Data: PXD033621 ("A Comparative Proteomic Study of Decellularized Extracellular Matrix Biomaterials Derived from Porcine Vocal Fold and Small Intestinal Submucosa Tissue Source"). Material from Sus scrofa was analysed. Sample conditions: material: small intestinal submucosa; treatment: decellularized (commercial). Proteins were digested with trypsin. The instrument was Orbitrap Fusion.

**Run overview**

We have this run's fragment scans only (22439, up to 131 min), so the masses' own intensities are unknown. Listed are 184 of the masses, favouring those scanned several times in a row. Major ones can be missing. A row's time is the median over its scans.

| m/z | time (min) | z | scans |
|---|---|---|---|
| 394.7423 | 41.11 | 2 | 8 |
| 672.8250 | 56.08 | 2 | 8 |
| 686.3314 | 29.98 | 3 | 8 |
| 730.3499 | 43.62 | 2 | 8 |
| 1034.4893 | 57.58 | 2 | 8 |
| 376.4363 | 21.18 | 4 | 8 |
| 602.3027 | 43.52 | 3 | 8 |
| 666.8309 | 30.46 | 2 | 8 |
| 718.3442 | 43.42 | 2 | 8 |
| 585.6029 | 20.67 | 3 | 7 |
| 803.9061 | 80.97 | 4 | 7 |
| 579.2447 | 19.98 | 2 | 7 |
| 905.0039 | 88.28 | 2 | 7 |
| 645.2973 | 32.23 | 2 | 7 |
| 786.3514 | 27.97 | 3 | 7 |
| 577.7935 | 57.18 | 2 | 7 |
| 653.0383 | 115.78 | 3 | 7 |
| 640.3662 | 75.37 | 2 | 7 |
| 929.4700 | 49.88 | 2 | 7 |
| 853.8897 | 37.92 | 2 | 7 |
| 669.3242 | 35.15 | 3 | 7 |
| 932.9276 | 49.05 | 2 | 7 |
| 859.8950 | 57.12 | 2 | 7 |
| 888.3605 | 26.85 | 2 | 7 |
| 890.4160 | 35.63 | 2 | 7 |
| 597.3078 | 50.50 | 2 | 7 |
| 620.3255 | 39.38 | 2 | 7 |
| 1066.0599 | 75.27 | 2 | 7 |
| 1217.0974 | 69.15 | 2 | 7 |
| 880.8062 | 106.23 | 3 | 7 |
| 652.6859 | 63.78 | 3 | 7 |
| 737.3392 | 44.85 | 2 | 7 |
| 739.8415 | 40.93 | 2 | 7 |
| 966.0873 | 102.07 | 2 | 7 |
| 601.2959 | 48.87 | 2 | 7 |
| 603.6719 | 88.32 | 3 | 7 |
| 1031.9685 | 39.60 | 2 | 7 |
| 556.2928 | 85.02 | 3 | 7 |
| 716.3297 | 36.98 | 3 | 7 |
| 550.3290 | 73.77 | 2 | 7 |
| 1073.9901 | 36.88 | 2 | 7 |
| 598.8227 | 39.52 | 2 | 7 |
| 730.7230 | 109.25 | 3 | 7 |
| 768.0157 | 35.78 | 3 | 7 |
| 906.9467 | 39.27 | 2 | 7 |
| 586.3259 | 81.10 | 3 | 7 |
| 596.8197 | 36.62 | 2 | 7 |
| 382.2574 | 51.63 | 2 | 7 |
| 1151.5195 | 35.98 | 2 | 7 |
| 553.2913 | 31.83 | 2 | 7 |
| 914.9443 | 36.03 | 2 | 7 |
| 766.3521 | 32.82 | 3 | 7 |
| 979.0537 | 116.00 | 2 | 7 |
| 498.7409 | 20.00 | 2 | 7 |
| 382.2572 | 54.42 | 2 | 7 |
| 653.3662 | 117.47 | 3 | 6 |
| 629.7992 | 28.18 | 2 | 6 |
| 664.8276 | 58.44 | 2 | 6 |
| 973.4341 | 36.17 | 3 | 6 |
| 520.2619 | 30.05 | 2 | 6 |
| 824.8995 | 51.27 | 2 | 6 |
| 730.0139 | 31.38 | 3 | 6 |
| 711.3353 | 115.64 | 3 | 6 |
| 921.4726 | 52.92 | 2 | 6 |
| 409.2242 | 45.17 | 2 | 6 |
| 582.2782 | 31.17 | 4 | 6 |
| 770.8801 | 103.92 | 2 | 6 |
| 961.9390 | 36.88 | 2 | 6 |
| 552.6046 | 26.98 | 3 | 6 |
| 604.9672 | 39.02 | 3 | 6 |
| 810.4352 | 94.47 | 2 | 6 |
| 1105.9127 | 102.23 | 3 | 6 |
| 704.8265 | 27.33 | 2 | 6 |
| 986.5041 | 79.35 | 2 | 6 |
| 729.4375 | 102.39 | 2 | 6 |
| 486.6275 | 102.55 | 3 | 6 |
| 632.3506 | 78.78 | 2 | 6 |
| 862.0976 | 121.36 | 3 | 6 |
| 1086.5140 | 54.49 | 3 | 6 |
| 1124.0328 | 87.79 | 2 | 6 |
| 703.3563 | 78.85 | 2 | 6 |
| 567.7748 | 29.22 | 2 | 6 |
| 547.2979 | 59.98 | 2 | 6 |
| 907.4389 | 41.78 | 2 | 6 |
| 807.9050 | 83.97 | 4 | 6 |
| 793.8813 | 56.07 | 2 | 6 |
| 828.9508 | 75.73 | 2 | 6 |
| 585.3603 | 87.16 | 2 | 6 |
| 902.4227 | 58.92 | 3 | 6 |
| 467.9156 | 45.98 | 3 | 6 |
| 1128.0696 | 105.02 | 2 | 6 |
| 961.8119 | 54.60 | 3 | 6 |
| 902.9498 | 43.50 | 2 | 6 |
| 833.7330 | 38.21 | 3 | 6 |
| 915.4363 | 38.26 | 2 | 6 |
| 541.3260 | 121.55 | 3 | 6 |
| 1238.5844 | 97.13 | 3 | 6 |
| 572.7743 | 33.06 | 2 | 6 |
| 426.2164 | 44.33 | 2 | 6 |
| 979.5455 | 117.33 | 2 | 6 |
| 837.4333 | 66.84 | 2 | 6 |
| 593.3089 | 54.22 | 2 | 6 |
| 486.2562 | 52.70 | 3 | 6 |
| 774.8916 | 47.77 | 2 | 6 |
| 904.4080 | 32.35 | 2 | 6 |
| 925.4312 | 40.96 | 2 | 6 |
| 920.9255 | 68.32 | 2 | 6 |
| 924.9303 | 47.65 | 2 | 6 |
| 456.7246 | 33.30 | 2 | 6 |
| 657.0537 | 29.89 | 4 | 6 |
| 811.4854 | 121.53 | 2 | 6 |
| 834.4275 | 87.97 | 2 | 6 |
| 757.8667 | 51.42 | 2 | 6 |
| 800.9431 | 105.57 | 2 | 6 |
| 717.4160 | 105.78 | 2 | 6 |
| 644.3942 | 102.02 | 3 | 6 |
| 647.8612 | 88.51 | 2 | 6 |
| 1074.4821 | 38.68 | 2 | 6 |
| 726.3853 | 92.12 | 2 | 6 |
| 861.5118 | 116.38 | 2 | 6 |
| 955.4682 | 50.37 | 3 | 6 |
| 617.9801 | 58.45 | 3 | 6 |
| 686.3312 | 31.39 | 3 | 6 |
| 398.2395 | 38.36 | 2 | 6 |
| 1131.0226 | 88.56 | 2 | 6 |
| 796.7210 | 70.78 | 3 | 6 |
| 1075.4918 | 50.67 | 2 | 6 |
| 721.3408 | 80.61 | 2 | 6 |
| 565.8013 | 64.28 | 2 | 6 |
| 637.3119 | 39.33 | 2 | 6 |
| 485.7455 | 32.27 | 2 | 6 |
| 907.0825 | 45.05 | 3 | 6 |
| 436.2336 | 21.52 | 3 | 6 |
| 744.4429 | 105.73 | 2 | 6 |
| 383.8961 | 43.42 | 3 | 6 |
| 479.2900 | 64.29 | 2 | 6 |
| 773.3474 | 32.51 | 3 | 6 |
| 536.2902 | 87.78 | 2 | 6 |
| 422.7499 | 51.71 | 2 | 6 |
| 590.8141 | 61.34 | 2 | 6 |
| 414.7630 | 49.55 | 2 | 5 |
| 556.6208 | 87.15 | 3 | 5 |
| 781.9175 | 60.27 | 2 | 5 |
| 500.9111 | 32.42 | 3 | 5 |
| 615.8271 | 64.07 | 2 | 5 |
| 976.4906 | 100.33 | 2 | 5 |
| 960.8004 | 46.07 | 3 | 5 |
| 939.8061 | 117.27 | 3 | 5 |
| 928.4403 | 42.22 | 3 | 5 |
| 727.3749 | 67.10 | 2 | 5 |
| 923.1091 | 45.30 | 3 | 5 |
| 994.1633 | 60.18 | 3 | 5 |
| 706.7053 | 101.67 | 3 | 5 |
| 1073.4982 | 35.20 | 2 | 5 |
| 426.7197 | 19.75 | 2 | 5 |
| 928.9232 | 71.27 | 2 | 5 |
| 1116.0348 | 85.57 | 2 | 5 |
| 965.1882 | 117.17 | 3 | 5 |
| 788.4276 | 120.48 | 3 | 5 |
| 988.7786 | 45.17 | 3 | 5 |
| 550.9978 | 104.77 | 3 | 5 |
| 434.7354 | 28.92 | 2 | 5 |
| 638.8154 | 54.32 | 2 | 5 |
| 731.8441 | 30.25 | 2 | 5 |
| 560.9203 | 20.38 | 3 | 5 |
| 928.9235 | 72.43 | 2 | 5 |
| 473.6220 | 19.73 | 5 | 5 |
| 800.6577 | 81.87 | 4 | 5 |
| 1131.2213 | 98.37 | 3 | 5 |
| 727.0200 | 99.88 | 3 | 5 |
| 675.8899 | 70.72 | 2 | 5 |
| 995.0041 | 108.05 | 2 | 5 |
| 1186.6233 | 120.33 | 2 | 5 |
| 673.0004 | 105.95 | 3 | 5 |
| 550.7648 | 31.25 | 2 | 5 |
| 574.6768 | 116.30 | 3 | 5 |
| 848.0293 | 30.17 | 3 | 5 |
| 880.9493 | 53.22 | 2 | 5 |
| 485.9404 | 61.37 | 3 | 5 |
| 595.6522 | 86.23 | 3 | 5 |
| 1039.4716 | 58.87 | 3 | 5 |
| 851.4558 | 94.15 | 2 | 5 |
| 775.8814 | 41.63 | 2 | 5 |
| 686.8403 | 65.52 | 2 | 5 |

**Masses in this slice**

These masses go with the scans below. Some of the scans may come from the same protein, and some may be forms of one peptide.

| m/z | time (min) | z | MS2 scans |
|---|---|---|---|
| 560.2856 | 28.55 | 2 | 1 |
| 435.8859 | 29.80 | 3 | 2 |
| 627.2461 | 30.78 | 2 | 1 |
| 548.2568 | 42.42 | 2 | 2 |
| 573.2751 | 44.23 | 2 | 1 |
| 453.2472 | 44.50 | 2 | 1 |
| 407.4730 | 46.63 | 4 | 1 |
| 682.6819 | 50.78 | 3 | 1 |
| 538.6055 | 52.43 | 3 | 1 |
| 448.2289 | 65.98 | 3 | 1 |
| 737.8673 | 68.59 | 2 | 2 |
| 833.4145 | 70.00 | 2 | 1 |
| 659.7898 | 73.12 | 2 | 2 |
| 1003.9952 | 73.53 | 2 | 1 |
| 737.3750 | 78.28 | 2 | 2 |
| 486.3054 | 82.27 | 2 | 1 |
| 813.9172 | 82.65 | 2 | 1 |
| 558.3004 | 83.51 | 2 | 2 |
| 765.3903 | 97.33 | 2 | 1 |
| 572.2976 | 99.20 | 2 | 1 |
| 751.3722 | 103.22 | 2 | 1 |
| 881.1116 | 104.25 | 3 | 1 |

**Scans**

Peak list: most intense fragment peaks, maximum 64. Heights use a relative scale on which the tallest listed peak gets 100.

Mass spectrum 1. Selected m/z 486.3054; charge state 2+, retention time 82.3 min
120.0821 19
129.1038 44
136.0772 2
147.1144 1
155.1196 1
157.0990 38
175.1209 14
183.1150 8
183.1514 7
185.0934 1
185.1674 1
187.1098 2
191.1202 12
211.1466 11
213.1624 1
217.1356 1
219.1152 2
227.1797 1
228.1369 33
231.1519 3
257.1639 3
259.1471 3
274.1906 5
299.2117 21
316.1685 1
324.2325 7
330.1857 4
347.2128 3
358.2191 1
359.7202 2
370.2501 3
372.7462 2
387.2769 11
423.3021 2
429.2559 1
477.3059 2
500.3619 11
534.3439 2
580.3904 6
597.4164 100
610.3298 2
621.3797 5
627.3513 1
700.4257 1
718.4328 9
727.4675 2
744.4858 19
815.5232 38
Fragment assignments: 175.1209 = y1, 274.1906 = y2, 387.2769 = y3, 500.3619 = y4, 597.4164 = y5, 299.2117 = y5(2+), 744.4858 = y6, 372.7462 = y6(2+), 815.5232 = y7, 157.0990 = b2, 228.1369 = b3, 257.1639 = y2-NH3, 370.2501 = y3-NH3, 580.3904 = y5-NH3, 129.1038 = a2, 477.3059 = precursor-H2O(2+), 183.1514 = PL-CO internal, 185.1674 = IV-CO internal, 191.1202 = AF-CO internal, 211.1466 = PL internal, 213.1624 = IV internal, 219.1152 = AF internal, 227.1797 = LI internal, 316.1685 = AFP internal, 324.2325 = PLI internal, 358.2191 = FPL internal, 423.3021 = PLIV internal, 429.2559 = AFPL internal, 120.0821 = Imm-F
Putative IDs: {"GVAFPLIVR": "99%"}

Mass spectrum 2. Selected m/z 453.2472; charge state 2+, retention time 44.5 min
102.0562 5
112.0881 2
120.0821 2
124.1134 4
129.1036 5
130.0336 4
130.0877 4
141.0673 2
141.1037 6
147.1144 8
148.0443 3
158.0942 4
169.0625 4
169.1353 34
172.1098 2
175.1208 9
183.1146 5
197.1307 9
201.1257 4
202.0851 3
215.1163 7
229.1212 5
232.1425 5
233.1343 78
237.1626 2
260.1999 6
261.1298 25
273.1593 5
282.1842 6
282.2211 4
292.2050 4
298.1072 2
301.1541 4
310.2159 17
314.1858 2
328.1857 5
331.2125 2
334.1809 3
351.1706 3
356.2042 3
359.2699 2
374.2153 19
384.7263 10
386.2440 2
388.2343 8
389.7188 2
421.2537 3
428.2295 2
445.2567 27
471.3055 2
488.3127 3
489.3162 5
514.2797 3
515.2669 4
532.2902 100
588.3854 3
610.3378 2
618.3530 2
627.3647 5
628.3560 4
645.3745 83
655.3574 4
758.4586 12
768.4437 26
Fragment assignments: 175.1208 = y1, 232.1425 = y2, 331.2125 = y3, 388.2343 = y4, 445.2567 = y5, 532.2902 = y6, 645.3745 = y7, 758.4586 = y8, 261.1298 = b2, 374.2153 = b3, 158.0942 = y1-NH3, 215.1163 = y2-NH3, 314.1858 = y3-NH3, 428.2295 = y5-NH3, 514.2797 = y6-H2O, 515.2669 = y6-NH3, 627.3647 = y7-H2O, 197.1307 = b2-CH4SO, 310.2159 = b3-CH4SO, 356.2042 = b3-H2O, 233.1343 = a2, 421.2537 = precursor-CH4SO(2+), 183.1146 = LS-H2O internal, 201.1257 = LS internal, 202.0851 = SGG internal, 301.1541 = SGGV internal, 112.0881 = Imm-R-NH3
Putative IDs: {"M[+15.9949]LLSGGVGR": "99%"}

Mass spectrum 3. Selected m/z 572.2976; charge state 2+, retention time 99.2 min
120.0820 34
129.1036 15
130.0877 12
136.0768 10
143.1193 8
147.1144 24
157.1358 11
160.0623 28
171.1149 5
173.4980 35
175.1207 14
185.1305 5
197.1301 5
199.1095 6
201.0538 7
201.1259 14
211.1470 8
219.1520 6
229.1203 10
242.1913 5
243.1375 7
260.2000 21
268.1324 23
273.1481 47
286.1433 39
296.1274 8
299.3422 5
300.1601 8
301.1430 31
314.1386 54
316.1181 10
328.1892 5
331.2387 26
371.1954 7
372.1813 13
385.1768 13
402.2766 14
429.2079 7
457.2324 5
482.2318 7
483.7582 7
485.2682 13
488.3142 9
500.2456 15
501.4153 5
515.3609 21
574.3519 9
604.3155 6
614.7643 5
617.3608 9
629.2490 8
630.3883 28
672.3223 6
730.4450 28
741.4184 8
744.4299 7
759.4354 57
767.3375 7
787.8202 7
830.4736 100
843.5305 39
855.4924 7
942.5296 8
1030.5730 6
Fragment assignments: 147.1144 = y1, 260.2000 = y2, 331.2387 = y3, 402.2766 = y4, 515.3609 = y5, 630.3883 = y6, 759.4354 = y7, 830.4736 = y8, 201.0538 = b2, 314.1386 = b3, 385.1768 = b4, 629.2490 = b6, 129.1036 = y1-H2O, 130.0877 = y1-NH3, 242.1913 = y2-H2O, 741.4184 = y7-H2O, 296.1274 = b3-H2O, 286.1433 = a3, 143.1193 = GL-CO internal, 157.1358 = LA-CO internal, 171.1149 = GL internal, 185.1305 = LA internal, 201.1259 = DL-CO internal, 229.1203 = DL internal, 300.1601 = DLA internal, 316.1181 = AED internal, 371.1954 = GLAE internal
Putative IDs: {"[+27.9949]-DGLAEDLAALK": "85%"}

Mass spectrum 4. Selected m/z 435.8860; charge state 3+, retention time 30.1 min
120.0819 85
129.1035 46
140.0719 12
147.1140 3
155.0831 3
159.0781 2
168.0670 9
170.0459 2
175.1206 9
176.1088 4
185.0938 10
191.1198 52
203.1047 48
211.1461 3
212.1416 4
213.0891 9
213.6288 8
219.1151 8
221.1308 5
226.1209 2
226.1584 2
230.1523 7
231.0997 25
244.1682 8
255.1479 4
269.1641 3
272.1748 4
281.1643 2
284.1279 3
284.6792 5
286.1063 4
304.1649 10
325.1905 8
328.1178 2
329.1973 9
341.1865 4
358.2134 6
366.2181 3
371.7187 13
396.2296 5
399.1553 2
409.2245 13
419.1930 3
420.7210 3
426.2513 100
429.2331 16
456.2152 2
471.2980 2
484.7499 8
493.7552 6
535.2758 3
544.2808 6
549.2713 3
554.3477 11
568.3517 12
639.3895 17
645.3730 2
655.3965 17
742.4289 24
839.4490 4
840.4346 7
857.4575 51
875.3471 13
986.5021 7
Fragment assignments: 175.1206 = y1, 272.1748 = y2, 329.1973 = y3, 426.2513 = y4, 213.6288 = y4(2+), 554.3477 = y5, 655.3965 = y6, 742.4289 = y7, 371.7187 = y7(2+), 857.4575 = y8, 429.2331 = y8(2+), 986.5021 = y9, 493.7552 = y9(2+), 544.2808 = y10(2+), 219.1151 = b2, 255.1479 = y2-NH3, 409.2245 = y4-NH3, 269.1641 = y5-NH3(2+), 839.4490 = y8-H2O, 840.4346 = y8-NH3, 420.7210 = y8-NH3(2+), 484.7499 = y9-H2O(2+), 535.2758 = y10-H2O(2+), 191.1198 = a2, 155.0831 = PG internal, 203.1047 = TE-CO internal, 212.1416 = TK-H2O internal, 213.0891 = TE-H2O internal, 226.1584 = KP internal, 230.1523 = TK internal, 231.0997 = TE internal, 120.0819 = Imm-F
Putative IDs: {"AFTEDSTKPGPR": "99%"}

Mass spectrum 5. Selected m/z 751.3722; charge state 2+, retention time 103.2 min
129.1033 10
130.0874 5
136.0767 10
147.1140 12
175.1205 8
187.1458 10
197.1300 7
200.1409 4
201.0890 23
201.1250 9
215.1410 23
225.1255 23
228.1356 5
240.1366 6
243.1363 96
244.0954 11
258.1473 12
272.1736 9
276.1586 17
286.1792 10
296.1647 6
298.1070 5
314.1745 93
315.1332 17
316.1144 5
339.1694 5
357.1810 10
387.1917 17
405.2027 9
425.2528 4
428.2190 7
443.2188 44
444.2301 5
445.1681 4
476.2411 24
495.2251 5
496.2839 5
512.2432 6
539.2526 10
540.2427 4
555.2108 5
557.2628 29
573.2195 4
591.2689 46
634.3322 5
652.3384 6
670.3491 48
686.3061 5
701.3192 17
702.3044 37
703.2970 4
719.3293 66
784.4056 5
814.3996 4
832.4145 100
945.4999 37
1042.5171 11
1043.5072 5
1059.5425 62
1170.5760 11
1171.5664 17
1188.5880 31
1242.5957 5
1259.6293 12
Fragment assignments: 147.1140 = y1, 276.1586 = y2, 405.2027 = y3, 476.2411 = y4, 591.2689 = y5, 719.3293 = y6, 832.4145 = y7, 945.4999 = y8, 1059.5425 = y9, 1188.5880 = y10, 1259.6293 = y11, 243.1363 = b2, 314.1745 = b3, 443.2188 = b4, 557.2628 = b5, 670.3491 = b6, 129.1033 = y1-H2O, 130.0874 = y1-NH3, 258.1473 = y2-H2O, 387.1917 = y3-H2O, 701.3192 = y6-H2O, 702.3044 = y6-NH3, 814.3996 = y7-H2O, 1042.5171 = y9-NH3, 1170.5760 = y10-H2O, 1171.5664 = y10-NH3, 1242.5957 = y11-NH3, 225.1255 = b2-H2O, 296.1647 = b3-H2O, 539.2526 = b5-H2O, 652.3384 = b6-H2O, 215.1410 = a2, 286.1792 = a3, 200.1409 = NL-CO internal, 201.0890 = AE internal, 228.1356 = NL internal, 244.0954 = EN internal, 315.1332 = AEN internal, 339.1694 = ENL-H2O internal, 357.1810 = ENL internal, 428.2190 = LAEN internal
Putative IDs: {"[+27.9949]-TLAENLIQDAEEK": "85%"}

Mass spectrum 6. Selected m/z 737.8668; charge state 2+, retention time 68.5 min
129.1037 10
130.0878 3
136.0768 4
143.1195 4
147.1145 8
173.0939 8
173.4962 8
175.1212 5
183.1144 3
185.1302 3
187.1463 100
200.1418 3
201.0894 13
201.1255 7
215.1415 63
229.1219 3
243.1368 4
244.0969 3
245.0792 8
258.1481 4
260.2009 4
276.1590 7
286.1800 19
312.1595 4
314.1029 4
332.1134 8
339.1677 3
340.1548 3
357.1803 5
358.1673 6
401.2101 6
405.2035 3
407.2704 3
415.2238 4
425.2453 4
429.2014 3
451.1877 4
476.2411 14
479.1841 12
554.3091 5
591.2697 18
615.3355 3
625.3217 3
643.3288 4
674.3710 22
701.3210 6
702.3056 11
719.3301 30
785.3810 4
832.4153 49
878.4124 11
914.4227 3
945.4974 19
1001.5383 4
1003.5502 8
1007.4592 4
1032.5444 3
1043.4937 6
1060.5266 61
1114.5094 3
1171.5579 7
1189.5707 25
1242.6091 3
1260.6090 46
Against scan 5, the neutral mass is about 27.01 Da lighter. The peaks in common include scan 5's y1, y2, y3, y4, y5, y6, y7 and y8.
Fragment assignments: 147.1145 = y1, 276.1590 = y2, 405.2035 = y3, 476.2411 = y4, 591.2697 = y5, 719.3301 = y6, 832.4153 = y7, 945.4974 = y8, 1060.5266 = y9, 1189.5707 = y10, 1260.6090 = y11, 215.1415 = b2, 286.1800 = b3, 415.2238 = b4, 129.1037 = y1-H2O, 130.0878 = y1-NH3, 258.1481 = y2-H2O, 701.3210 = y6-H2O, 702.3056 = y6-NH3, 1043.4937 = y9-NH3, 1171.5579 = y10-H2O, 1242.6091 = y11-H2O, 625.3217 = b6-H2O, 187.1463 = a2, 173.0939 = AE-CO internal, 185.1302 = LA internal, 201.0894 = AE internal, 201.1255 = N[+0.9840]L-CO internal, 229.1219 = N[+0.9840]L internal, 244.0969 = QD internal, 245.0792 = EN[+0.9840] internal, 340.1548 = EN[+0.9840]L-H2O internal, 357.1803 = IQD internal, 358.1673 = EN[+0.9840]L internal, 429.2014 = LAEN[+0.9840] internal
Putative IDs: {"TLAEN[+0.9840]LIQDAEEK": "99%"}

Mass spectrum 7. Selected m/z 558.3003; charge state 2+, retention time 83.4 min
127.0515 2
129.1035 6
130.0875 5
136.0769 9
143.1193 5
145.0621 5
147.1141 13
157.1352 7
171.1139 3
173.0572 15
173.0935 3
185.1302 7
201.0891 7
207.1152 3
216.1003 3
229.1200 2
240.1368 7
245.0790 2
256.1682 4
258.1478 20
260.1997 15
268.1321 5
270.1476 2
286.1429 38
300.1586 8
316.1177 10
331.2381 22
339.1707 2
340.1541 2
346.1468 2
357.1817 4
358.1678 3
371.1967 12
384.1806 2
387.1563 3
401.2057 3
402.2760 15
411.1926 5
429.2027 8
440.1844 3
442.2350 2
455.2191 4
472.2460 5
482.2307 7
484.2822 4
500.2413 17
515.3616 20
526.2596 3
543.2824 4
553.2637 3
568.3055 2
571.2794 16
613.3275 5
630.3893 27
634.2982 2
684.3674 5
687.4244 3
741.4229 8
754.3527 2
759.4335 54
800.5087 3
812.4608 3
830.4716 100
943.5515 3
Compared with scan 3, this peptide measures about 27.99 Da lighter. Recurring here: scan 3's y1, y2, y3, y4, y5, y6, y7 and y8. Shifted by that mass: that scan's b2 to 173.0572, b3 to 286.1429, b4 to 357.1817.
Fragment assignments: 147.1141 = y1, 260.1997 = y2, 331.2381 = y3, 402.2760 = y4, 515.3616 = y5, 630.3893 = y6, 759.4335 = y7, 830.4716 = y8, 943.5515 = y9, 173.0572 = b2, 286.1429 = b3, 357.1817 = b4, 129.1035 = y1-H2O, 130.0875 = y1-NH3, 741.4229 = y7-H2O, 812.4608 = y8-H2O, 268.1321 = b3-H2O, 339.1707 = b4-H2O, 145.0621 = a2, 258.1478 = a3, 143.1193 = GL-CO internal, 157.1352 = LA-CO internal, 171.1139 = GL internal, 173.0935 = AE-CO internal, 185.1302 = LA internal, 201.0891 = AE internal, 229.1200 = DL internal, 245.0790 = ED internal, 256.1682 = LAA internal, 300.1586 = DLA internal, 316.1177 = AED internal, 340.1541 = EDL-H2O internal, 358.1678 = EDL internal, 371.1967 = GLAE internal, 429.2027 = LAED internal
Putative IDs: {"DGLAEDLAALK": "99%"}

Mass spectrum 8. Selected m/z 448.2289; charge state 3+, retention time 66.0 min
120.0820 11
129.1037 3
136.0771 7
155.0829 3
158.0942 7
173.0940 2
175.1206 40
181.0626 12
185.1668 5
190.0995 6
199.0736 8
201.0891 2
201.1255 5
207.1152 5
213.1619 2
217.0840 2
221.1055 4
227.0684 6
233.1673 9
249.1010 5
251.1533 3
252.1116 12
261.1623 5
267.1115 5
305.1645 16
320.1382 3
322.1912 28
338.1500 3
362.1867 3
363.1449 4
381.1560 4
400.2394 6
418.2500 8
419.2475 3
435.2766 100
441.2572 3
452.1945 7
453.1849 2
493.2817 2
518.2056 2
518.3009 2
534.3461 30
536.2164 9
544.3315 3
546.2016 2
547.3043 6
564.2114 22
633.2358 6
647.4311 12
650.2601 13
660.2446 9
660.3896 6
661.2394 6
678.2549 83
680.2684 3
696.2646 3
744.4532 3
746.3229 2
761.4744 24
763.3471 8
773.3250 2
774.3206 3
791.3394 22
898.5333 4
Fragment assignments: 175.1206 = y1, 322.1912 = y2, 435.2766 = y3, 534.3461 = y4, 647.4311 = y5, 761.4744 = y6, 898.5333 = y7, 696.2646 = b6, 158.0942 = y1-NH3, 305.1645 = y2-NH3, 418.2500 = y3-NH3, 744.4532 = y6-NH3, 441.2572 = y7-NH3(2+), 227.0684 = b2-H2O, 564.2114 = b5-H2O, 678.2549 = b6-H2O, 791.3394 = b7-H2O, 217.0840 = a2, 173.0940 = AE-CO internal, 185.1668 = LV-CO internal, 201.0891 = AE internal, 213.1619 = LV internal, 233.1673 = LF-CO internal, 249.1010 = EH-H2O internal, 252.1116 = HN internal, 261.1623 = LF internal, 267.1115 = EH internal, 320.1382 = AEH-H2O internal, 338.1500 = AEH internal, 363.1449 = EHN-H2O internal, 381.1560 = EHN internal, 452.1945 = AEHN internal, 120.0820 = Imm-F
Putative IDs: {"EDAEHNLVLFR": "99%"}

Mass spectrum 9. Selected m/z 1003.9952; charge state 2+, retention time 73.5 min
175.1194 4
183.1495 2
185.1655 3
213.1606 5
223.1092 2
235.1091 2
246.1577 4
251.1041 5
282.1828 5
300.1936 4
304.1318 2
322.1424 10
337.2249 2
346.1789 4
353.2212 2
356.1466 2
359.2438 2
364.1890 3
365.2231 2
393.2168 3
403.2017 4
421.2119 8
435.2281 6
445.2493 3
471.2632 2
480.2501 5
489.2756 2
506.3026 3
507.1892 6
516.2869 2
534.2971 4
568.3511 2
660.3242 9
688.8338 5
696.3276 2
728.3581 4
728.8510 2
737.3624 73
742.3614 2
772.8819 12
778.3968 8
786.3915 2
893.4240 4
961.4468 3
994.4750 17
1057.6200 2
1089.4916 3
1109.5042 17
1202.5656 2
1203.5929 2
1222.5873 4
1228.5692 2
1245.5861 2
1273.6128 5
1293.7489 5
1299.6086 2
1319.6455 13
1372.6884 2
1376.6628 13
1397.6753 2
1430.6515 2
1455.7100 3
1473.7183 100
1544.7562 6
Fragment assignments: 175.1194 = y1, 246.1577 = y2, 359.2438 = y3, 778.3968 = y6, 893.4240 = y7, 994.4750 = y8, 1109.5042 = y9, 1222.5873 = y10, 1319.6455 = y11, 660.3242 = y11(2+), 1376.6628 = y12, 688.8338 = y12(2+), 1473.7183 = y13, 737.3624 = y13(2+), 1544.7562 = y14, 772.8819 = y14(2+), 213.1606 = b2, 300.1936 = b3, 534.2971 = b5, 1455.7100 = y13-H2O, 728.3581 = y13-H2O(2+), 728.8510 = y13-NH3(2+), 282.1828 = b3-H2O, 445.2493 = b4-H2O, 516.2869 = b5-H2O, 185.1655 = a2, 506.3026 = a5, 223.1092 = SY-CO internal, 235.1091 = YA internal, 251.1041 = SY internal, 304.1318 = SYA-H2O internal, 322.1424 = SYA internal, 346.1789 = LSY-H2O internal, 364.1890 = LSY internal, 365.2231 = PGPL internal, 435.2281 = LSYA internal, 480.2501 = PGPLD internal
Putative IDs: {"VLSYAPGPLDTDM[+31.9898]QQIAR": "85%"}

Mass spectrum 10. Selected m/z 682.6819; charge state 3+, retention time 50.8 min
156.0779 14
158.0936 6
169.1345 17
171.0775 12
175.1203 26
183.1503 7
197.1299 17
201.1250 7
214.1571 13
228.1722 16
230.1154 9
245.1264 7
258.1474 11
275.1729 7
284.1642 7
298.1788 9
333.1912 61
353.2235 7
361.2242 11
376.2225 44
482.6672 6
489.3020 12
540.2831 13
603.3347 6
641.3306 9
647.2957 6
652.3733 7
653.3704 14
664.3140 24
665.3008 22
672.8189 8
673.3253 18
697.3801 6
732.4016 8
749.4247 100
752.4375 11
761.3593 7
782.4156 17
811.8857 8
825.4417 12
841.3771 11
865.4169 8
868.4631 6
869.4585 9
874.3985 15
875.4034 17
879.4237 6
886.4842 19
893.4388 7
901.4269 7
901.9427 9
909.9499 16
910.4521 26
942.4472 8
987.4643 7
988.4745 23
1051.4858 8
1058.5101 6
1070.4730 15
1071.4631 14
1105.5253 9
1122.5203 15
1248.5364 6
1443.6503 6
Fragment assignments: 275.1729 = y2, 376.2225 = y3, 489.3020 = y4, 652.3733 = y5, 749.4247 = y6, 886.4842 = y7, 761.3593 = y12(2+), 811.8857 = y13(2+), 909.9499 = y15(2+), 228.1722 = b2, 258.1474 = y2-NH3, 732.4016 = y6-NH3, 868.4631 = y7-H2O, 869.4585 = y7-NH3, 901.4269 = y15-NH3(2+), 298.1788 = PVT internal, 540.2831 = PVTNQ internal, 653.3704 = PVTNQI internal, 910.4521 = y15(2+) 13C
Putative IDs: {"VKPVTNQIEC[+47.9847]HPYLTQK": "85%"}

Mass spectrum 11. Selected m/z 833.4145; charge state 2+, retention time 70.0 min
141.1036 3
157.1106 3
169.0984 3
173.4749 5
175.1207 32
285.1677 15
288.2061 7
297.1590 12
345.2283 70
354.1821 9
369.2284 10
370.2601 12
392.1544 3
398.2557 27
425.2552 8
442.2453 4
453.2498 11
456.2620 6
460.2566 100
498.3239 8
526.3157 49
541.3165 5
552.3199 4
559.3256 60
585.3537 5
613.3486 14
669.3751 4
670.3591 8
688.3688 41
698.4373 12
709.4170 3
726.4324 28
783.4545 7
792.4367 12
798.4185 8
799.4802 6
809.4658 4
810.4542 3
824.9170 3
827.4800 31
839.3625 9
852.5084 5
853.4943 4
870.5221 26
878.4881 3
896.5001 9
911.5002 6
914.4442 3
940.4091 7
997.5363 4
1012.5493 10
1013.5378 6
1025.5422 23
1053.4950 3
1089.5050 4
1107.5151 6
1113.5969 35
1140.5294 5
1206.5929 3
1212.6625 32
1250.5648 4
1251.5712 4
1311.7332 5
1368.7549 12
Fragment assignments: 175.1207 = y1, 288.2061 = y2, 345.2283 = y3, 460.2566 = y4, 559.3256 = y5, 688.3688 = y6, 839.3625 = y7, 940.4091 = y8, 1053.4950 = y9, 1140.5294 = y10, 285.1677 = b2, 398.2557 = b3, 526.3157 = b4, 613.3486 = b5, 726.4324 = b6, 827.4800 = b7, 1107.5151 = b9, 1206.5929 = b10, 157.1106 = y1-H2O, 442.2453 = y4-H2O, 541.3165 = y5-H2O, 670.3591 = y6-H2O, 1250.5648 = y11-H2O, 1251.5712 = y11-NH3, 809.4658 = b7-H2O, 810.4542 = b7-NH3, 1089.5050 = b9-H2O, 370.2601 = a3, 585.3537 = a5, 698.4373 = a6, 824.9170 = precursor-NH3(2+)
Putative IDs: {"RQIQSLTC[+47.9847]EVDGLR": "90%"}

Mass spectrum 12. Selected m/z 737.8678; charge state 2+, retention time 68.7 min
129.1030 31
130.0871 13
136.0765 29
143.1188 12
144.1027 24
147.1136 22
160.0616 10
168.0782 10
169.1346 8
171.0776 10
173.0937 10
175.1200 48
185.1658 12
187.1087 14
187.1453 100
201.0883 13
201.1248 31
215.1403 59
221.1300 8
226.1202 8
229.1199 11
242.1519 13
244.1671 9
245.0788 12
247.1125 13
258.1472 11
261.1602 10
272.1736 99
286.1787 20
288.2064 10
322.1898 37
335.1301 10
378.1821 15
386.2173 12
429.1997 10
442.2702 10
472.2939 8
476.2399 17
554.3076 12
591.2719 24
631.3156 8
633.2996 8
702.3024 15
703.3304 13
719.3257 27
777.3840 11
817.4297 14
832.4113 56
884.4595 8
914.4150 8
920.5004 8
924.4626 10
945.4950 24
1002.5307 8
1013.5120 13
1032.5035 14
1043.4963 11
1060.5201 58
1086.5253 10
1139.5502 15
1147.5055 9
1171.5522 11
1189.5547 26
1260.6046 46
The same precursor as scan 6 and at about the same time. Shared peaks include scan 6's y4, y5, y6, y7, y8, y9, y10 and y11.
Fragment assignments: 147.1136 = y1, 476.2399 = y4, 591.2719 = y5, 719.3257 = y6, 832.4113 = y7, 945.4950 = y8, 1060.5201 = y9, 1189.5547 = y10, 1260.6046 = y11, 215.1403 = b2, 286.1787 = b3, 129.1030 = y1-H2O, 130.0871 = y1-NH3, 258.1472 = y2-H2O, 702.3024 = y6-NH3, 1043.4963 = y9-NH3, 1171.5522 = y10-H2O, 187.1453 = a2, 173.0937 = AE-CO internal, 201.0883 = AE internal, 201.1248 = N[+0.9840]L-CO internal, 229.1199 = N[+0.9840]L internal, 242.1519 = IQ internal, 245.0788 = EN[+0.9840] internal, 429.1997 = LAEN[+0.9840] internal
Putative IDs: {"TLAEN[+0.9840]LIQDAEEK": "99%"}

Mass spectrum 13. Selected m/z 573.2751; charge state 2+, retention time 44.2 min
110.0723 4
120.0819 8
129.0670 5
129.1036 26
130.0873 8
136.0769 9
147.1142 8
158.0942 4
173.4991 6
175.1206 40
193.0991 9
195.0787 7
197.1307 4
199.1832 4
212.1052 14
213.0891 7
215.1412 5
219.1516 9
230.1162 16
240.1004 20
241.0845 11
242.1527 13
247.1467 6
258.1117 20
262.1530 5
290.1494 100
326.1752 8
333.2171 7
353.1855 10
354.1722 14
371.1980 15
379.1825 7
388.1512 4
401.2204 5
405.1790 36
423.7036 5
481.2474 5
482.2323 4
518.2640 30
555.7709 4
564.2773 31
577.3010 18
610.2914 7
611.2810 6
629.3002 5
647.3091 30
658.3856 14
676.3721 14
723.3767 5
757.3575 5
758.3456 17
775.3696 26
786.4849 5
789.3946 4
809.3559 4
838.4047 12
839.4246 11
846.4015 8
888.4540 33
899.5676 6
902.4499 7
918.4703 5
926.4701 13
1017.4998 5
Fragment assignments: 175.1206 = y1, 290.1494 = y2, 405.1790 = y3, 518.2640 = y4, 647.3091 = y5, 775.3696 = y6, 888.4540 = y7, 1017.4998 = y8, 258.1117 = b2, 371.1980 = b3, 158.0942 = y1-NH3, 388.1512 = y3-NH3, 629.3002 = y5-H2O, 757.3575 = y6-H2O, 758.3456 = y6-NH3, 379.1825 = y6-H2O(2+), 240.1004 = b2-H2O, 241.0845 = b2-NH3, 353.1855 = b3-H2O, 354.1722 = b3-NH3, 481.2474 = b4-H2O, 482.2323 = b4-NH3, 610.2914 = b5-H2O, 611.2810 = b5-NH3, 723.3767 = b6-H2O, 838.4047 = b7-H2O, 230.1162 = a2, 564.2773 = precursor-H2O(2+), 242.1527 = LQ internal
Putative IDs: {"QELQELN[+0.9840]DR": "99%"}

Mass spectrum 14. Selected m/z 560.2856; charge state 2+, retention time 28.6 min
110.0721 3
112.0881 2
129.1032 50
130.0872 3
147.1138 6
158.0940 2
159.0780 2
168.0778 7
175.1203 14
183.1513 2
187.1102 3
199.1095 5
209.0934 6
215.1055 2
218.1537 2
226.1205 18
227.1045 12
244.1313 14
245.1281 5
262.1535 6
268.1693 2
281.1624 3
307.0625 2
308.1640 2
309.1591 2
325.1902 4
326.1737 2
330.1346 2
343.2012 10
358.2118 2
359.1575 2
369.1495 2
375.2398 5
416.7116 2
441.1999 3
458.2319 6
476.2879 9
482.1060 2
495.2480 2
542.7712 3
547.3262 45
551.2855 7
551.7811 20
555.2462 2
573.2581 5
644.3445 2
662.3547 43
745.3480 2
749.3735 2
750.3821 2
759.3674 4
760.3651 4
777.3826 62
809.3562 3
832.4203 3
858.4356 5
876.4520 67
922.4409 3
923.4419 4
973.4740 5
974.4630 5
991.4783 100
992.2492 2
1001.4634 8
Fragment assignments: 175.1203 = y1, 262.1535 = y2, 375.2398 = y3, 476.2879 = y4, 547.3262 = y5, 662.3547 = y6, 777.3826 = y7, 876.4520 = y8, 991.4783 = y9, 244.1313 = b2, 343.2012 = b3, 458.2319 = b4, 573.2581 = b5, 745.3480 = b7, 858.4356 = b8, 158.0940 = y1-NH3, 245.1281 = y2-NH3, 358.2118 = y3-NH3, 644.3445 = y6-H2O, 759.3674 = y7-H2O, 973.4740 = y9-H2O, 974.4630 = y9-NH3, 226.1205 = b2-H2O, 227.1045 = b2-NH3, 325.1902 = b3-H2O, 326.1737 = b3-NH3, 441.1999 = b4-NH3, 555.2462 = b5-H2O, 551.2855 = precursor-H2O(2+), 551.7811 = precursor-NH3(2+), 187.1102 = DV-CO internal, 215.1055 = DV internal, 330.1346 = DVD internal, 112.0881 = Imm-R-NH3
Putative IDs: {"KDVDDATLSR": "99%"}

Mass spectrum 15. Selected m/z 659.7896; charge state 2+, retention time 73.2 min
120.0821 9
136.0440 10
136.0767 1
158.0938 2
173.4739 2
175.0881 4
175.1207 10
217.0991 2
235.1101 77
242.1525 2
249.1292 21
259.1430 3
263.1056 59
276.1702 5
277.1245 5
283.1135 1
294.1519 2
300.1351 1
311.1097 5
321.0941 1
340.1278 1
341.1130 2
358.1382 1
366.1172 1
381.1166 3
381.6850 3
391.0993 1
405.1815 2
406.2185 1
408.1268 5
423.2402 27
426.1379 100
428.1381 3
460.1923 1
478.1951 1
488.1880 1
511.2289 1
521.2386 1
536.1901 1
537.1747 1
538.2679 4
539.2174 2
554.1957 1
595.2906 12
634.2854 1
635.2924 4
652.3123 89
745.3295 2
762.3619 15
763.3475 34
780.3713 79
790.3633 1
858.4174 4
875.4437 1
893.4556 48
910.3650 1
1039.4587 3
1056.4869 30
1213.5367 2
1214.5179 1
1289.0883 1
Fragment assignments: 175.1207 = y1, 276.1702 = y2, 423.2402 = y3, 538.2679 = y4, 595.2906 = y5, 652.3123 = y6, 780.3713 = y7, 893.4556 = y8, 1056.4869 = y9, 263.1056 = b2, 426.1379 = b3, 539.2174 = b4, 158.0938 = y1-NH3, 259.1430 = y2-NH3, 521.2386 = y4-NH3, 762.3619 = y7-H2O, 763.3475 = y7-NH3, 381.6850 = y7-H2O(2+), 875.4437 = y8-H2O, 1039.4587 = y9-NH3, 408.1268 = b3-H2O, 235.1101 = a2, 511.2289 = a4, 242.1525 = IQ internal, 249.1292 = M[+31.9898]I-CO internal, 277.1245 = M[+31.9898]I internal, 283.1135 = FM[+31.9898]-CO internal, 311.1097 = FM[+31.9898] internal, 358.1382 = QGGD internal, 405.1815 = M[+31.9898]IQ internal, 120.0821 = Imm-F
Putative IDs: {"DFM[+31.9898]IQGGDFTR": "90%"}

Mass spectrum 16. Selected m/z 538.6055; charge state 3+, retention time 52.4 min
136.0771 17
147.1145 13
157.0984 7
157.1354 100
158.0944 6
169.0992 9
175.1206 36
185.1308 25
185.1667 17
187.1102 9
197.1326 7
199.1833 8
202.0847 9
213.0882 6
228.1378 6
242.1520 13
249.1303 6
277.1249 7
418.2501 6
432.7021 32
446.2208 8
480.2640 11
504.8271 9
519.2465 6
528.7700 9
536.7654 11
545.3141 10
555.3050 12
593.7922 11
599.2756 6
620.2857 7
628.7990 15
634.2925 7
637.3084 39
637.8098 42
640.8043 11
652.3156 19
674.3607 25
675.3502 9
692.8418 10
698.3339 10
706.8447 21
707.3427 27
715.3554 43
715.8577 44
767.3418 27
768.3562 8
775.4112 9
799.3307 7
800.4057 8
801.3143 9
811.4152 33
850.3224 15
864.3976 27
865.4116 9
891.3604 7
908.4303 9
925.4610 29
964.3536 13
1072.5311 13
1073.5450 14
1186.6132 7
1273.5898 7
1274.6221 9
Fragment assignments: 175.1206 = y1, 545.3141 = y4, 674.3607 = y5, 811.4152 = y6, 925.4610 = y7, 1072.5311 = y8, 536.7654 = y8(2+), 593.7922 = y9(2+), 1273.5898 = y10, 637.3084 = y10(2+), 715.3554 = y12(2+), 185.1308 = b2, 242.1520 = b3, 158.0944 = y1-NH3, 908.4303 = y7-NH3, 628.7990 = y10-NH3(2+), 706.8447 = y12-NH3(2+), 157.1354 = a2, 157.0984 = GV internal, 169.0992 = VS-H2O internal, 187.1102 = VS internal, 202.0847 = SN internal, 637.8098 = y10(2+) 13C, 707.3427 = y12-NH3(2+) 13C, 715.8577 = y12(2+) 13C
Putative IDs: {"AIGVSNFNHEQLER": "99%"}

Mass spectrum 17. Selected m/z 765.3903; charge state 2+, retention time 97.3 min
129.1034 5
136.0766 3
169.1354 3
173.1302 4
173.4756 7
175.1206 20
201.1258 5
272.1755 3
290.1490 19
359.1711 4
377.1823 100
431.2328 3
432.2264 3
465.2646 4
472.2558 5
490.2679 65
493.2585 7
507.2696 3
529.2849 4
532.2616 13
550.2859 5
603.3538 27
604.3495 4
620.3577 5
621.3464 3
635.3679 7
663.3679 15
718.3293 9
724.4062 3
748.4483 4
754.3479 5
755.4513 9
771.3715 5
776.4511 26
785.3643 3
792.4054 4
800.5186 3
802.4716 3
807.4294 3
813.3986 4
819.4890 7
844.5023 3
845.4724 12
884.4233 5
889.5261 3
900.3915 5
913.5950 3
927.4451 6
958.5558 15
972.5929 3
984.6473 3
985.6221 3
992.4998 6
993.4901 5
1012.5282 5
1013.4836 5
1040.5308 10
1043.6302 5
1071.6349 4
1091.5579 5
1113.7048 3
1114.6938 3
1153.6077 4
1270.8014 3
Fragment assignments: 175.1206 = y1, 290.1490 = y2, 377.1823 = y3, 490.2679 = y4, 603.3538 = y5, 754.3479 = y6, 493.2585 = b6, 663.3679 = b8, 776.4511 = b9, 927.4451 = b10, 1040.5308 = b11, 1153.6077 = b12, 359.1711 = y3-H2O, 472.2558 = y4-H2O, 129.1034 = a2, 465.2646 = a6, 635.3679 = a8, 173.1302 = LS-CO internal, 201.1258 = LS internal
Putative IDs: {"GVAGAHGLLC[+47.9847]LLSDR": "90%"}

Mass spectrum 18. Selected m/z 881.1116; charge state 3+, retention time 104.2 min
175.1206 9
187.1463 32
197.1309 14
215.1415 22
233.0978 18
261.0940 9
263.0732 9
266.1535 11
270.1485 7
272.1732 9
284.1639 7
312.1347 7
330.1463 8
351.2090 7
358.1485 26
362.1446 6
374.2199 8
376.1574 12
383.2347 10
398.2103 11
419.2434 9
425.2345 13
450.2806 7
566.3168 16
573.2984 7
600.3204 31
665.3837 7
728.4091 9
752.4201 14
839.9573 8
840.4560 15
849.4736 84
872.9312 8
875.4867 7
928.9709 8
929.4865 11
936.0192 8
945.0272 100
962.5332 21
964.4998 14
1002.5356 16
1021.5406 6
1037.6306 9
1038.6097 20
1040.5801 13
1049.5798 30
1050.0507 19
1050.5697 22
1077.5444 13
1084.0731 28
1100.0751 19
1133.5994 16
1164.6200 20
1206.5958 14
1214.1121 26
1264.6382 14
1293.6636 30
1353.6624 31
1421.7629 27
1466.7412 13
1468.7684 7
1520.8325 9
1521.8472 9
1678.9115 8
Fragment assignments: 175.1206 = y1, 272.1732 = y2, 419.2434 = y3, 566.3168 = y4, 665.3837 = y5, 752.4201 = y6, 849.4736 = y7, 425.2345 = y7(2+), 1049.5798 = y9, 1164.6200 = y10, 1293.6636 = y11, 1421.7629 = y12, 1520.8325 = y13, 1678.9115 = y15, 839.9573 = y15(2+), 945.0272 = y17(2+), 1002.5356 = y18(2+), 1084.0731 = y19(2+), 1133.5994 = y20(2+), 1214.1121 = y21(2+), 1264.6382 = y22(2+), 215.1415 = b2, 376.1574 = b3, 936.0192 = y17-H2O(2+), 197.1309 = b2-H2O, 358.1485 = b3-H2O, 187.1463 = a2, 233.0978 = C[+58.0055]V-CO internal, 261.0940 = C[+58.0055]V internal, 263.0732 = TC[+58.0055] internal, 266.1535 = PSV-H2O internal, 284.1639 = PSV internal, 362.1446 = TC[+58.0055]V internal, 840.4560 = y15(2+) 13C, 1521.8472 = y13 13C
Putative IDs: {"ITC[+58.0055]VYDPLGTVKEDSLPSVFFPR": "99%"}
Another precursor seems to contribute: GGNTLTGLALNYIFENSFKPEAGAR (3+), giving 330.1463 = b4, 374.2199 = y4, 600.3204 = y6, 728.4091 = y7, 875.4867 = y8

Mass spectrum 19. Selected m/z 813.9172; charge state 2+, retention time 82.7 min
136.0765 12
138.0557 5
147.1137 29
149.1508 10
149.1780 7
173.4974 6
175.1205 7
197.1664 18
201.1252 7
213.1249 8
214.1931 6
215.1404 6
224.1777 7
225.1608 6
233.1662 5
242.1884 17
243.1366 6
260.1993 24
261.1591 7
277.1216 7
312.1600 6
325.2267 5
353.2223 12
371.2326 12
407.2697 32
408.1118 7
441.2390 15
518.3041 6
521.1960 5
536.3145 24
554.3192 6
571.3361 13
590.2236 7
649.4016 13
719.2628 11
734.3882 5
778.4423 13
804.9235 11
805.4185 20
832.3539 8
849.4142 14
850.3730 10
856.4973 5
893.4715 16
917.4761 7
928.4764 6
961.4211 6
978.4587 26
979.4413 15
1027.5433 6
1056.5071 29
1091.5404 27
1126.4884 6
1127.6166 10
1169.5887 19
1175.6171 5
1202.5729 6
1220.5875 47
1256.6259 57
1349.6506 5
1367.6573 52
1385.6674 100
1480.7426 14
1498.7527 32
Fragment assignments: 147.1137 = y1, 260.1993 = y2, 407.2697 = y3, 536.3145 = y4, 649.4016 = y5, 778.4423 = y6, 893.4715 = y7, 1056.5071 = y8, 1169.5887 = y9, 1256.6259 = y10, 1385.6674 = y11, 1498.7527 = y12, 242.1884 = b2, 371.2326 = b3, 734.3882 = b6, 849.4142 = b7, 978.4587 = b8, 1091.5404 = b9, 1220.5875 = b10, 1367.6573 = b11, 1480.7426 = b12, 518.3041 = y4-H2O, 224.1777 = b2-H2O, 225.1608 = b2-NH3, 353.2223 = b3-H2O, 441.2390 = b4-NH3, 554.3192 = b5-NH3, 961.4211 = b8-NH3, 1202.5729 = b10-H2O, 1349.6506 = b11-H2O, 214.1931 = a2, 804.9235 = precursor-H2O(2+), 805.4185 = precursor-NH3(2+), 201.1252 = SL internal, 215.1404 = IE-CO internal, 243.1366 = IE internal, 277.1216 = EF internal, 408.1118 = M[+31.9898]DE internal, 521.1960 = LM[+31.9898]DE internal
Putative IDs: {"KIESLM[+31.9898]DEIEFLK": "90%"}

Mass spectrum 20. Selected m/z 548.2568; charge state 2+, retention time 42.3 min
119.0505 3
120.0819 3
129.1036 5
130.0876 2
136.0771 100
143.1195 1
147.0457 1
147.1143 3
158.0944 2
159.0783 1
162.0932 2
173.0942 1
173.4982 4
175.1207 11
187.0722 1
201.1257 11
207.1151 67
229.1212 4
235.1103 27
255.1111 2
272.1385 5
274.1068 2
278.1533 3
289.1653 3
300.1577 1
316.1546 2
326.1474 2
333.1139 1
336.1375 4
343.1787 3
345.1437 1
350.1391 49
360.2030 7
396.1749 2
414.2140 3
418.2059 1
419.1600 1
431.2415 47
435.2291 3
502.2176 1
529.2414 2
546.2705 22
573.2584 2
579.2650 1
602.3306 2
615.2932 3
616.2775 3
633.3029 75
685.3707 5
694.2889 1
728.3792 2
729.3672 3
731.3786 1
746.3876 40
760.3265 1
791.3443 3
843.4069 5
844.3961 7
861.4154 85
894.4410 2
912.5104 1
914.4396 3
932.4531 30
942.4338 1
Fragment assignments: 175.1207 = y1, 289.1653 = y2, 360.2030 = y3, 431.2415 = y4, 546.2705 = y5, 633.3029 = y6, 746.3876 = y7, 861.4154 = y8, 932.4531 = y9, 235.1103 = b2, 350.1391 = b3, 158.0944 = y1-NH3, 272.1385 = y2-NH3, 343.1787 = y3-NH3, 414.2140 = y4-NH3, 529.2414 = y5-NH3, 615.2932 = y6-H2O, 616.2775 = y6-NH3, 728.3792 = y7-H2O, 729.3672 = y7-NH3, 843.4069 = y8-H2O, 844.3961 = y8-NH3, 914.4396 = y9-H2O, 207.1151 = a2, 159.0783 = AD-CO internal, 187.0722 = AD internal, 201.1257 = LS internal, 229.1212 = DL internal, 274.1068 = SDA internal, 300.1577 = ADL internal, 316.1546 = DLS internal, 345.1437 = SDAA internal, 136.0771 = Imm-Y
Putative IDs: {"YADLSDAANR": "99%"}

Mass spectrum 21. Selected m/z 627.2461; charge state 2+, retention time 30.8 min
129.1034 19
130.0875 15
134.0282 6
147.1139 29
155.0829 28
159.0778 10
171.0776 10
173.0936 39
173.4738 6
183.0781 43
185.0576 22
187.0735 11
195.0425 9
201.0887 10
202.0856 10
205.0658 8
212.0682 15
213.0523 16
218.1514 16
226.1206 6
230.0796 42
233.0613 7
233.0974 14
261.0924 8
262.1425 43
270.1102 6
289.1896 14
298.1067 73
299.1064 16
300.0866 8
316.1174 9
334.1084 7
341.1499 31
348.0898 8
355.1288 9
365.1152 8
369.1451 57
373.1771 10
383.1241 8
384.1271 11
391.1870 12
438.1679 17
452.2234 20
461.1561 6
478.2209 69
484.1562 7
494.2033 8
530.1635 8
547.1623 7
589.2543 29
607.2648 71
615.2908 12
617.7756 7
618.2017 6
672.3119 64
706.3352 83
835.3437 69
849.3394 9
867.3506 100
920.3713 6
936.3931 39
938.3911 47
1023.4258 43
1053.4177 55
Fragment assignments: 147.1139 = y1, 262.1425 = y2, 391.1870 = y3, 478.2209 = y4, 607.2648 = y5, 706.3352 = y6, 867.3506 = y7, 938.3911 = y8, 1053.4177 = y9, 201.0887 = b2, 316.1174 = b3, 129.1034 = y1-H2O, 130.0875 = y1-NH3, 373.1771 = y3-H2O, 589.2543 = y5-H2O, 849.3394 = y7-H2O, 920.3713 = y8-H2O, 183.0781 = b2-H2O, 298.1067 = b3-H2O, 369.1451 = b4-H2O, 530.1635 = b5-H2O, 173.0936 = a2, 159.0778 = AD-CO internal, 187.0735 = AD internal, 205.0658 = AC[+58.0055]-CO internal, 233.0613 = AC[+58.0055] internal, 233.0974 = C[+58.0055]V-CO internal, 261.0924 = C[+58.0055]V internal, 348.0898 = DAC[+58.0055] internal, 461.1561 = ESED internal
Putative IDs: {"EADAC[+58.0055]VESEDK": "99%"}

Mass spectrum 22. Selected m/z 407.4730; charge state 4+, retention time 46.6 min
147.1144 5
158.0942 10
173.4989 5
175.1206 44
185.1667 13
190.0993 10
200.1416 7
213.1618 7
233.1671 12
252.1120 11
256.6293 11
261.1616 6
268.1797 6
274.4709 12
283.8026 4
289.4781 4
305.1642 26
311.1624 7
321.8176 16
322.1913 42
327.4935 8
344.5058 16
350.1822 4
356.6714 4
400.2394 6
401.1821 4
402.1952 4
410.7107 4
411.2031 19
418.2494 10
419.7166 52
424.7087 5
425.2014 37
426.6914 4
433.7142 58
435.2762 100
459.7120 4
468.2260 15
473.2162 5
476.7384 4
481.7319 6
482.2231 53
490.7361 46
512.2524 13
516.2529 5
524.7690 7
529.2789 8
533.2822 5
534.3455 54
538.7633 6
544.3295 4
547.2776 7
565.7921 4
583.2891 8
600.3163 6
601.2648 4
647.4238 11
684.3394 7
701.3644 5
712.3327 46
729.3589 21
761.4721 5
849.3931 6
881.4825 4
Relative to scan 8, the neutral mass is about 284.20 Da heavier. The peaks in common include that scan's y1, y2, y3, y4 and y6.
Fragment assignments: 175.1206 = y1, 322.1913 = y2, 435.2762 = y3, 534.3455 = y4, 761.4721 = y6, 529.2789 = b4, 600.3163 = b5, 729.3589 = b6, 433.7142 = b7(2+), 289.4781 = b7(3+), 490.7361 = b8(2+), 327.4935 = b8(3+), 547.2776 = b9(2+), 158.0942 = y1-NH3, 305.1642 = y2-NH3, 418.2494 = y3-NH3, 268.1797 = b2-NH3, 512.2524 = b4-NH3, 256.6293 = b4-NH3(2+), 583.2891 = b5-NH3, 712.3327 = b6-NH3, 356.6714 = b6-NH3(2+), 849.3931 = b7-NH3, 424.7087 = b7-H2O(2+), 425.2014 = b7-NH3(2+), 481.7319 = b8-H2O(2+), 482.2231 = b8-NH3(2+), 538.7633 = b9-NH3(2+), 701.3644 = a6, 185.1667 = LV-CO internal, 213.1618 = LV internal, 233.1671 = LF-CO internal, 252.1120 = HN internal, 261.1616 = LF internal, 401.1821 = RED internal
Putative IDs: {"KREDAEHNLVLFR": "99%"}

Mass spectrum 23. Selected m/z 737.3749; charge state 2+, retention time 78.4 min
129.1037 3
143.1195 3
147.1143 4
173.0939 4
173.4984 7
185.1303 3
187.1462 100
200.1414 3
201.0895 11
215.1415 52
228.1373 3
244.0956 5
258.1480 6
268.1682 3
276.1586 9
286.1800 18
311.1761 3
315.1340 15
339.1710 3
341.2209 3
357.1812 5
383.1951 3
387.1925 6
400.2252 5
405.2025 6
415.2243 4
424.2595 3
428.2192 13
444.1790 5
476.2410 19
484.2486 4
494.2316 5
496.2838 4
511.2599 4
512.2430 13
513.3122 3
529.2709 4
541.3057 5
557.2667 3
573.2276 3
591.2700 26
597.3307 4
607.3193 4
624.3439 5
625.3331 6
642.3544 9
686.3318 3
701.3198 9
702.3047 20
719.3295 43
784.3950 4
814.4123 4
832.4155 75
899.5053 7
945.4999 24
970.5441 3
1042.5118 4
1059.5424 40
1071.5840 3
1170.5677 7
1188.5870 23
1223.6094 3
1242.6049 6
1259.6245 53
Against scan 6, the neutral mass is about 0.98 Da lighter. The peaks in common include scan 6's y1, y2, y3, y4, y5, y6, y7 and y8. Shifted by that mass: that scan's y9 to 1059.5424, y10 to 1188.5870, y11 to 1259.6245.
Fragment assignments: 147.1143 = y1, 276.1586 = y2, 405.2025 = y3, 476.2410 = y4, 591.2700 = y5, 719.3295 = y6, 832.4155 = y7, 945.4999 = y8, 1059.5424 = y9, 1188.5870 = y10, 1259.6245 = y11, 215.1415 = b2, 286.1800 = b3, 415.2243 = b4, 529.2709 = b5, 642.3544 = b6, 129.1037 = y1-H2O, 258.1480 = y2-H2O, 387.1925 = y3-H2O, 701.3198 = y6-H2O, 702.3047 = y6-NH3, 1042.5118 = y9-NH3, 1170.5677 = y10-H2O, 1242.6049 = y11-NH3, 268.1682 = b3-H2O, 511.2599 = b5-H2O, 512.2430 = b5-NH3, 624.3439 = b6-H2O, 625.3331 = b6-NH3, 187.1462 = a2, 173.0939 = AE-CO internal, 185.1303 = LA internal, 200.1414 = NL-CO internal, 201.0895 = AE internal, 228.1373 = NL internal, 244.0956 = EN internal, 315.1340 = AEN internal, 339.1710 = ENL-H2O internal, 341.2209 = NLI internal, 357.1812 = ENL internal, 428.2192 = LAEN internal, 444.1790 = QDAE internal
Putative IDs: {"TLAENLIQDAEEK": "99%"}

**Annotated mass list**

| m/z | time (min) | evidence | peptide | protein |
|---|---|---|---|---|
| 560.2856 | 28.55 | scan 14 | KDVDDATLSR | Peripherin (A0A480NB69) |
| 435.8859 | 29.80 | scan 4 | AFTEDSTKPGPR | Olfactomedin-like domain-containing protein (A0A4X1SIJ4) |
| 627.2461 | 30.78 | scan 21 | EADAC[+58.0055]VESEDK | Olfactomedin-like domain-containing protein (A0A4X1SIJ4) |
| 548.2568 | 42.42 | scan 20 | YADLSDAANR | Peripherin (A0A480NB69) |
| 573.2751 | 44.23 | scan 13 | QELQELN[+0.9840]DR | a variant or close relative of Peripherin (A0A480NB69) |
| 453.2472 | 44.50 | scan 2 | M[+15.9949]LLSGGVGR | Olfactomedin-like domain-containing protein (A0A4X1SIJ4) |
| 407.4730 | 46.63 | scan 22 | KREDAEHNLVLFR | Peripherin (A0A480NB69) |
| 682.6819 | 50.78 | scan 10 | VKPVTNQIEC[+47.9847]HPYLTQK | AKR1E2 |
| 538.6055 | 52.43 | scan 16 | AIGVSNFNHEQLER | AKR1E2 |
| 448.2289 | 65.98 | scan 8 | EDAEHNLVLFR | Peripherin (A0A480NB69) |
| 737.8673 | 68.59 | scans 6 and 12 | TLAEN[+0.9840]LIQDAEEK | a variant or close relative of Olfactomedin-like domain-containing protein (A0A4X1SIJ4) |
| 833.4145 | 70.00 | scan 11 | RQIQSLTC[+47.9847]EVDGLR | Peripherin (A0A480NB69) |
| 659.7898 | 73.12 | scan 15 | DFM[+31.9898]IQGGDFTR | PPIB |
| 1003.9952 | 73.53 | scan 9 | VLSYAPGPLDTDM[+31.9898]QQIAR | SPR |
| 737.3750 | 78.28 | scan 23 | TLAENLIQDAEEK | a variant or close relative of Olfactomedin-like domain-containing protein (A0A4X1SIJ4) |
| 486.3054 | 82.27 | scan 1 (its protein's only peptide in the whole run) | GVAFPLIVR | Endothelial protein C receptor (A0A481AA16) (rests on one peptide) |
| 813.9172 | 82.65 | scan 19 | KIESLM[+31.9898]DEIEFLK | Peripherin (A0A480NB69) |
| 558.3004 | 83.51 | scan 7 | DGLAEDLAALK | Peripherin (A0A480NB69) |
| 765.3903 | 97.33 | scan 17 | GVAGAHGLLC[+47.9847]LLSDR | GRHPR |
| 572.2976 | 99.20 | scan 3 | [+27.9949]-DGLAEDLAALK | Peripherin (A0A480NB69) |
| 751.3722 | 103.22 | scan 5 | [+27.9949]-TLAENLIQDAEEK | a variant or close relative of Olfactomedin-like domain-containing protein (A0A4X1SIJ4) |
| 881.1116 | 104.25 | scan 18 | ITC[+58.0055]VYDPLGTVKEDSLPSVFFPR | Olfactomedin-like domain-containing protein (A0A4X1SIJ4) |

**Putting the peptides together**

- Scans 2, 4, 5, 6, 12, 18, 21 and 23: 5 peptides of Olfactomedin-like domain-containing protein (A0A4X1SIJ4) or of its close relatives.
- Scans 3, 7, 8, 11, 13, 14, 19, 20 and 22: 8 peptides of Peripherin (A0A480NB69) or of its close relatives.
- Scans 10 and 16: 2 peptides of 1,5-anhydro-D-fructose reductase (AKR1E2, P82125). These scans cover residues 147-160 and 169-185 of its 301 residues.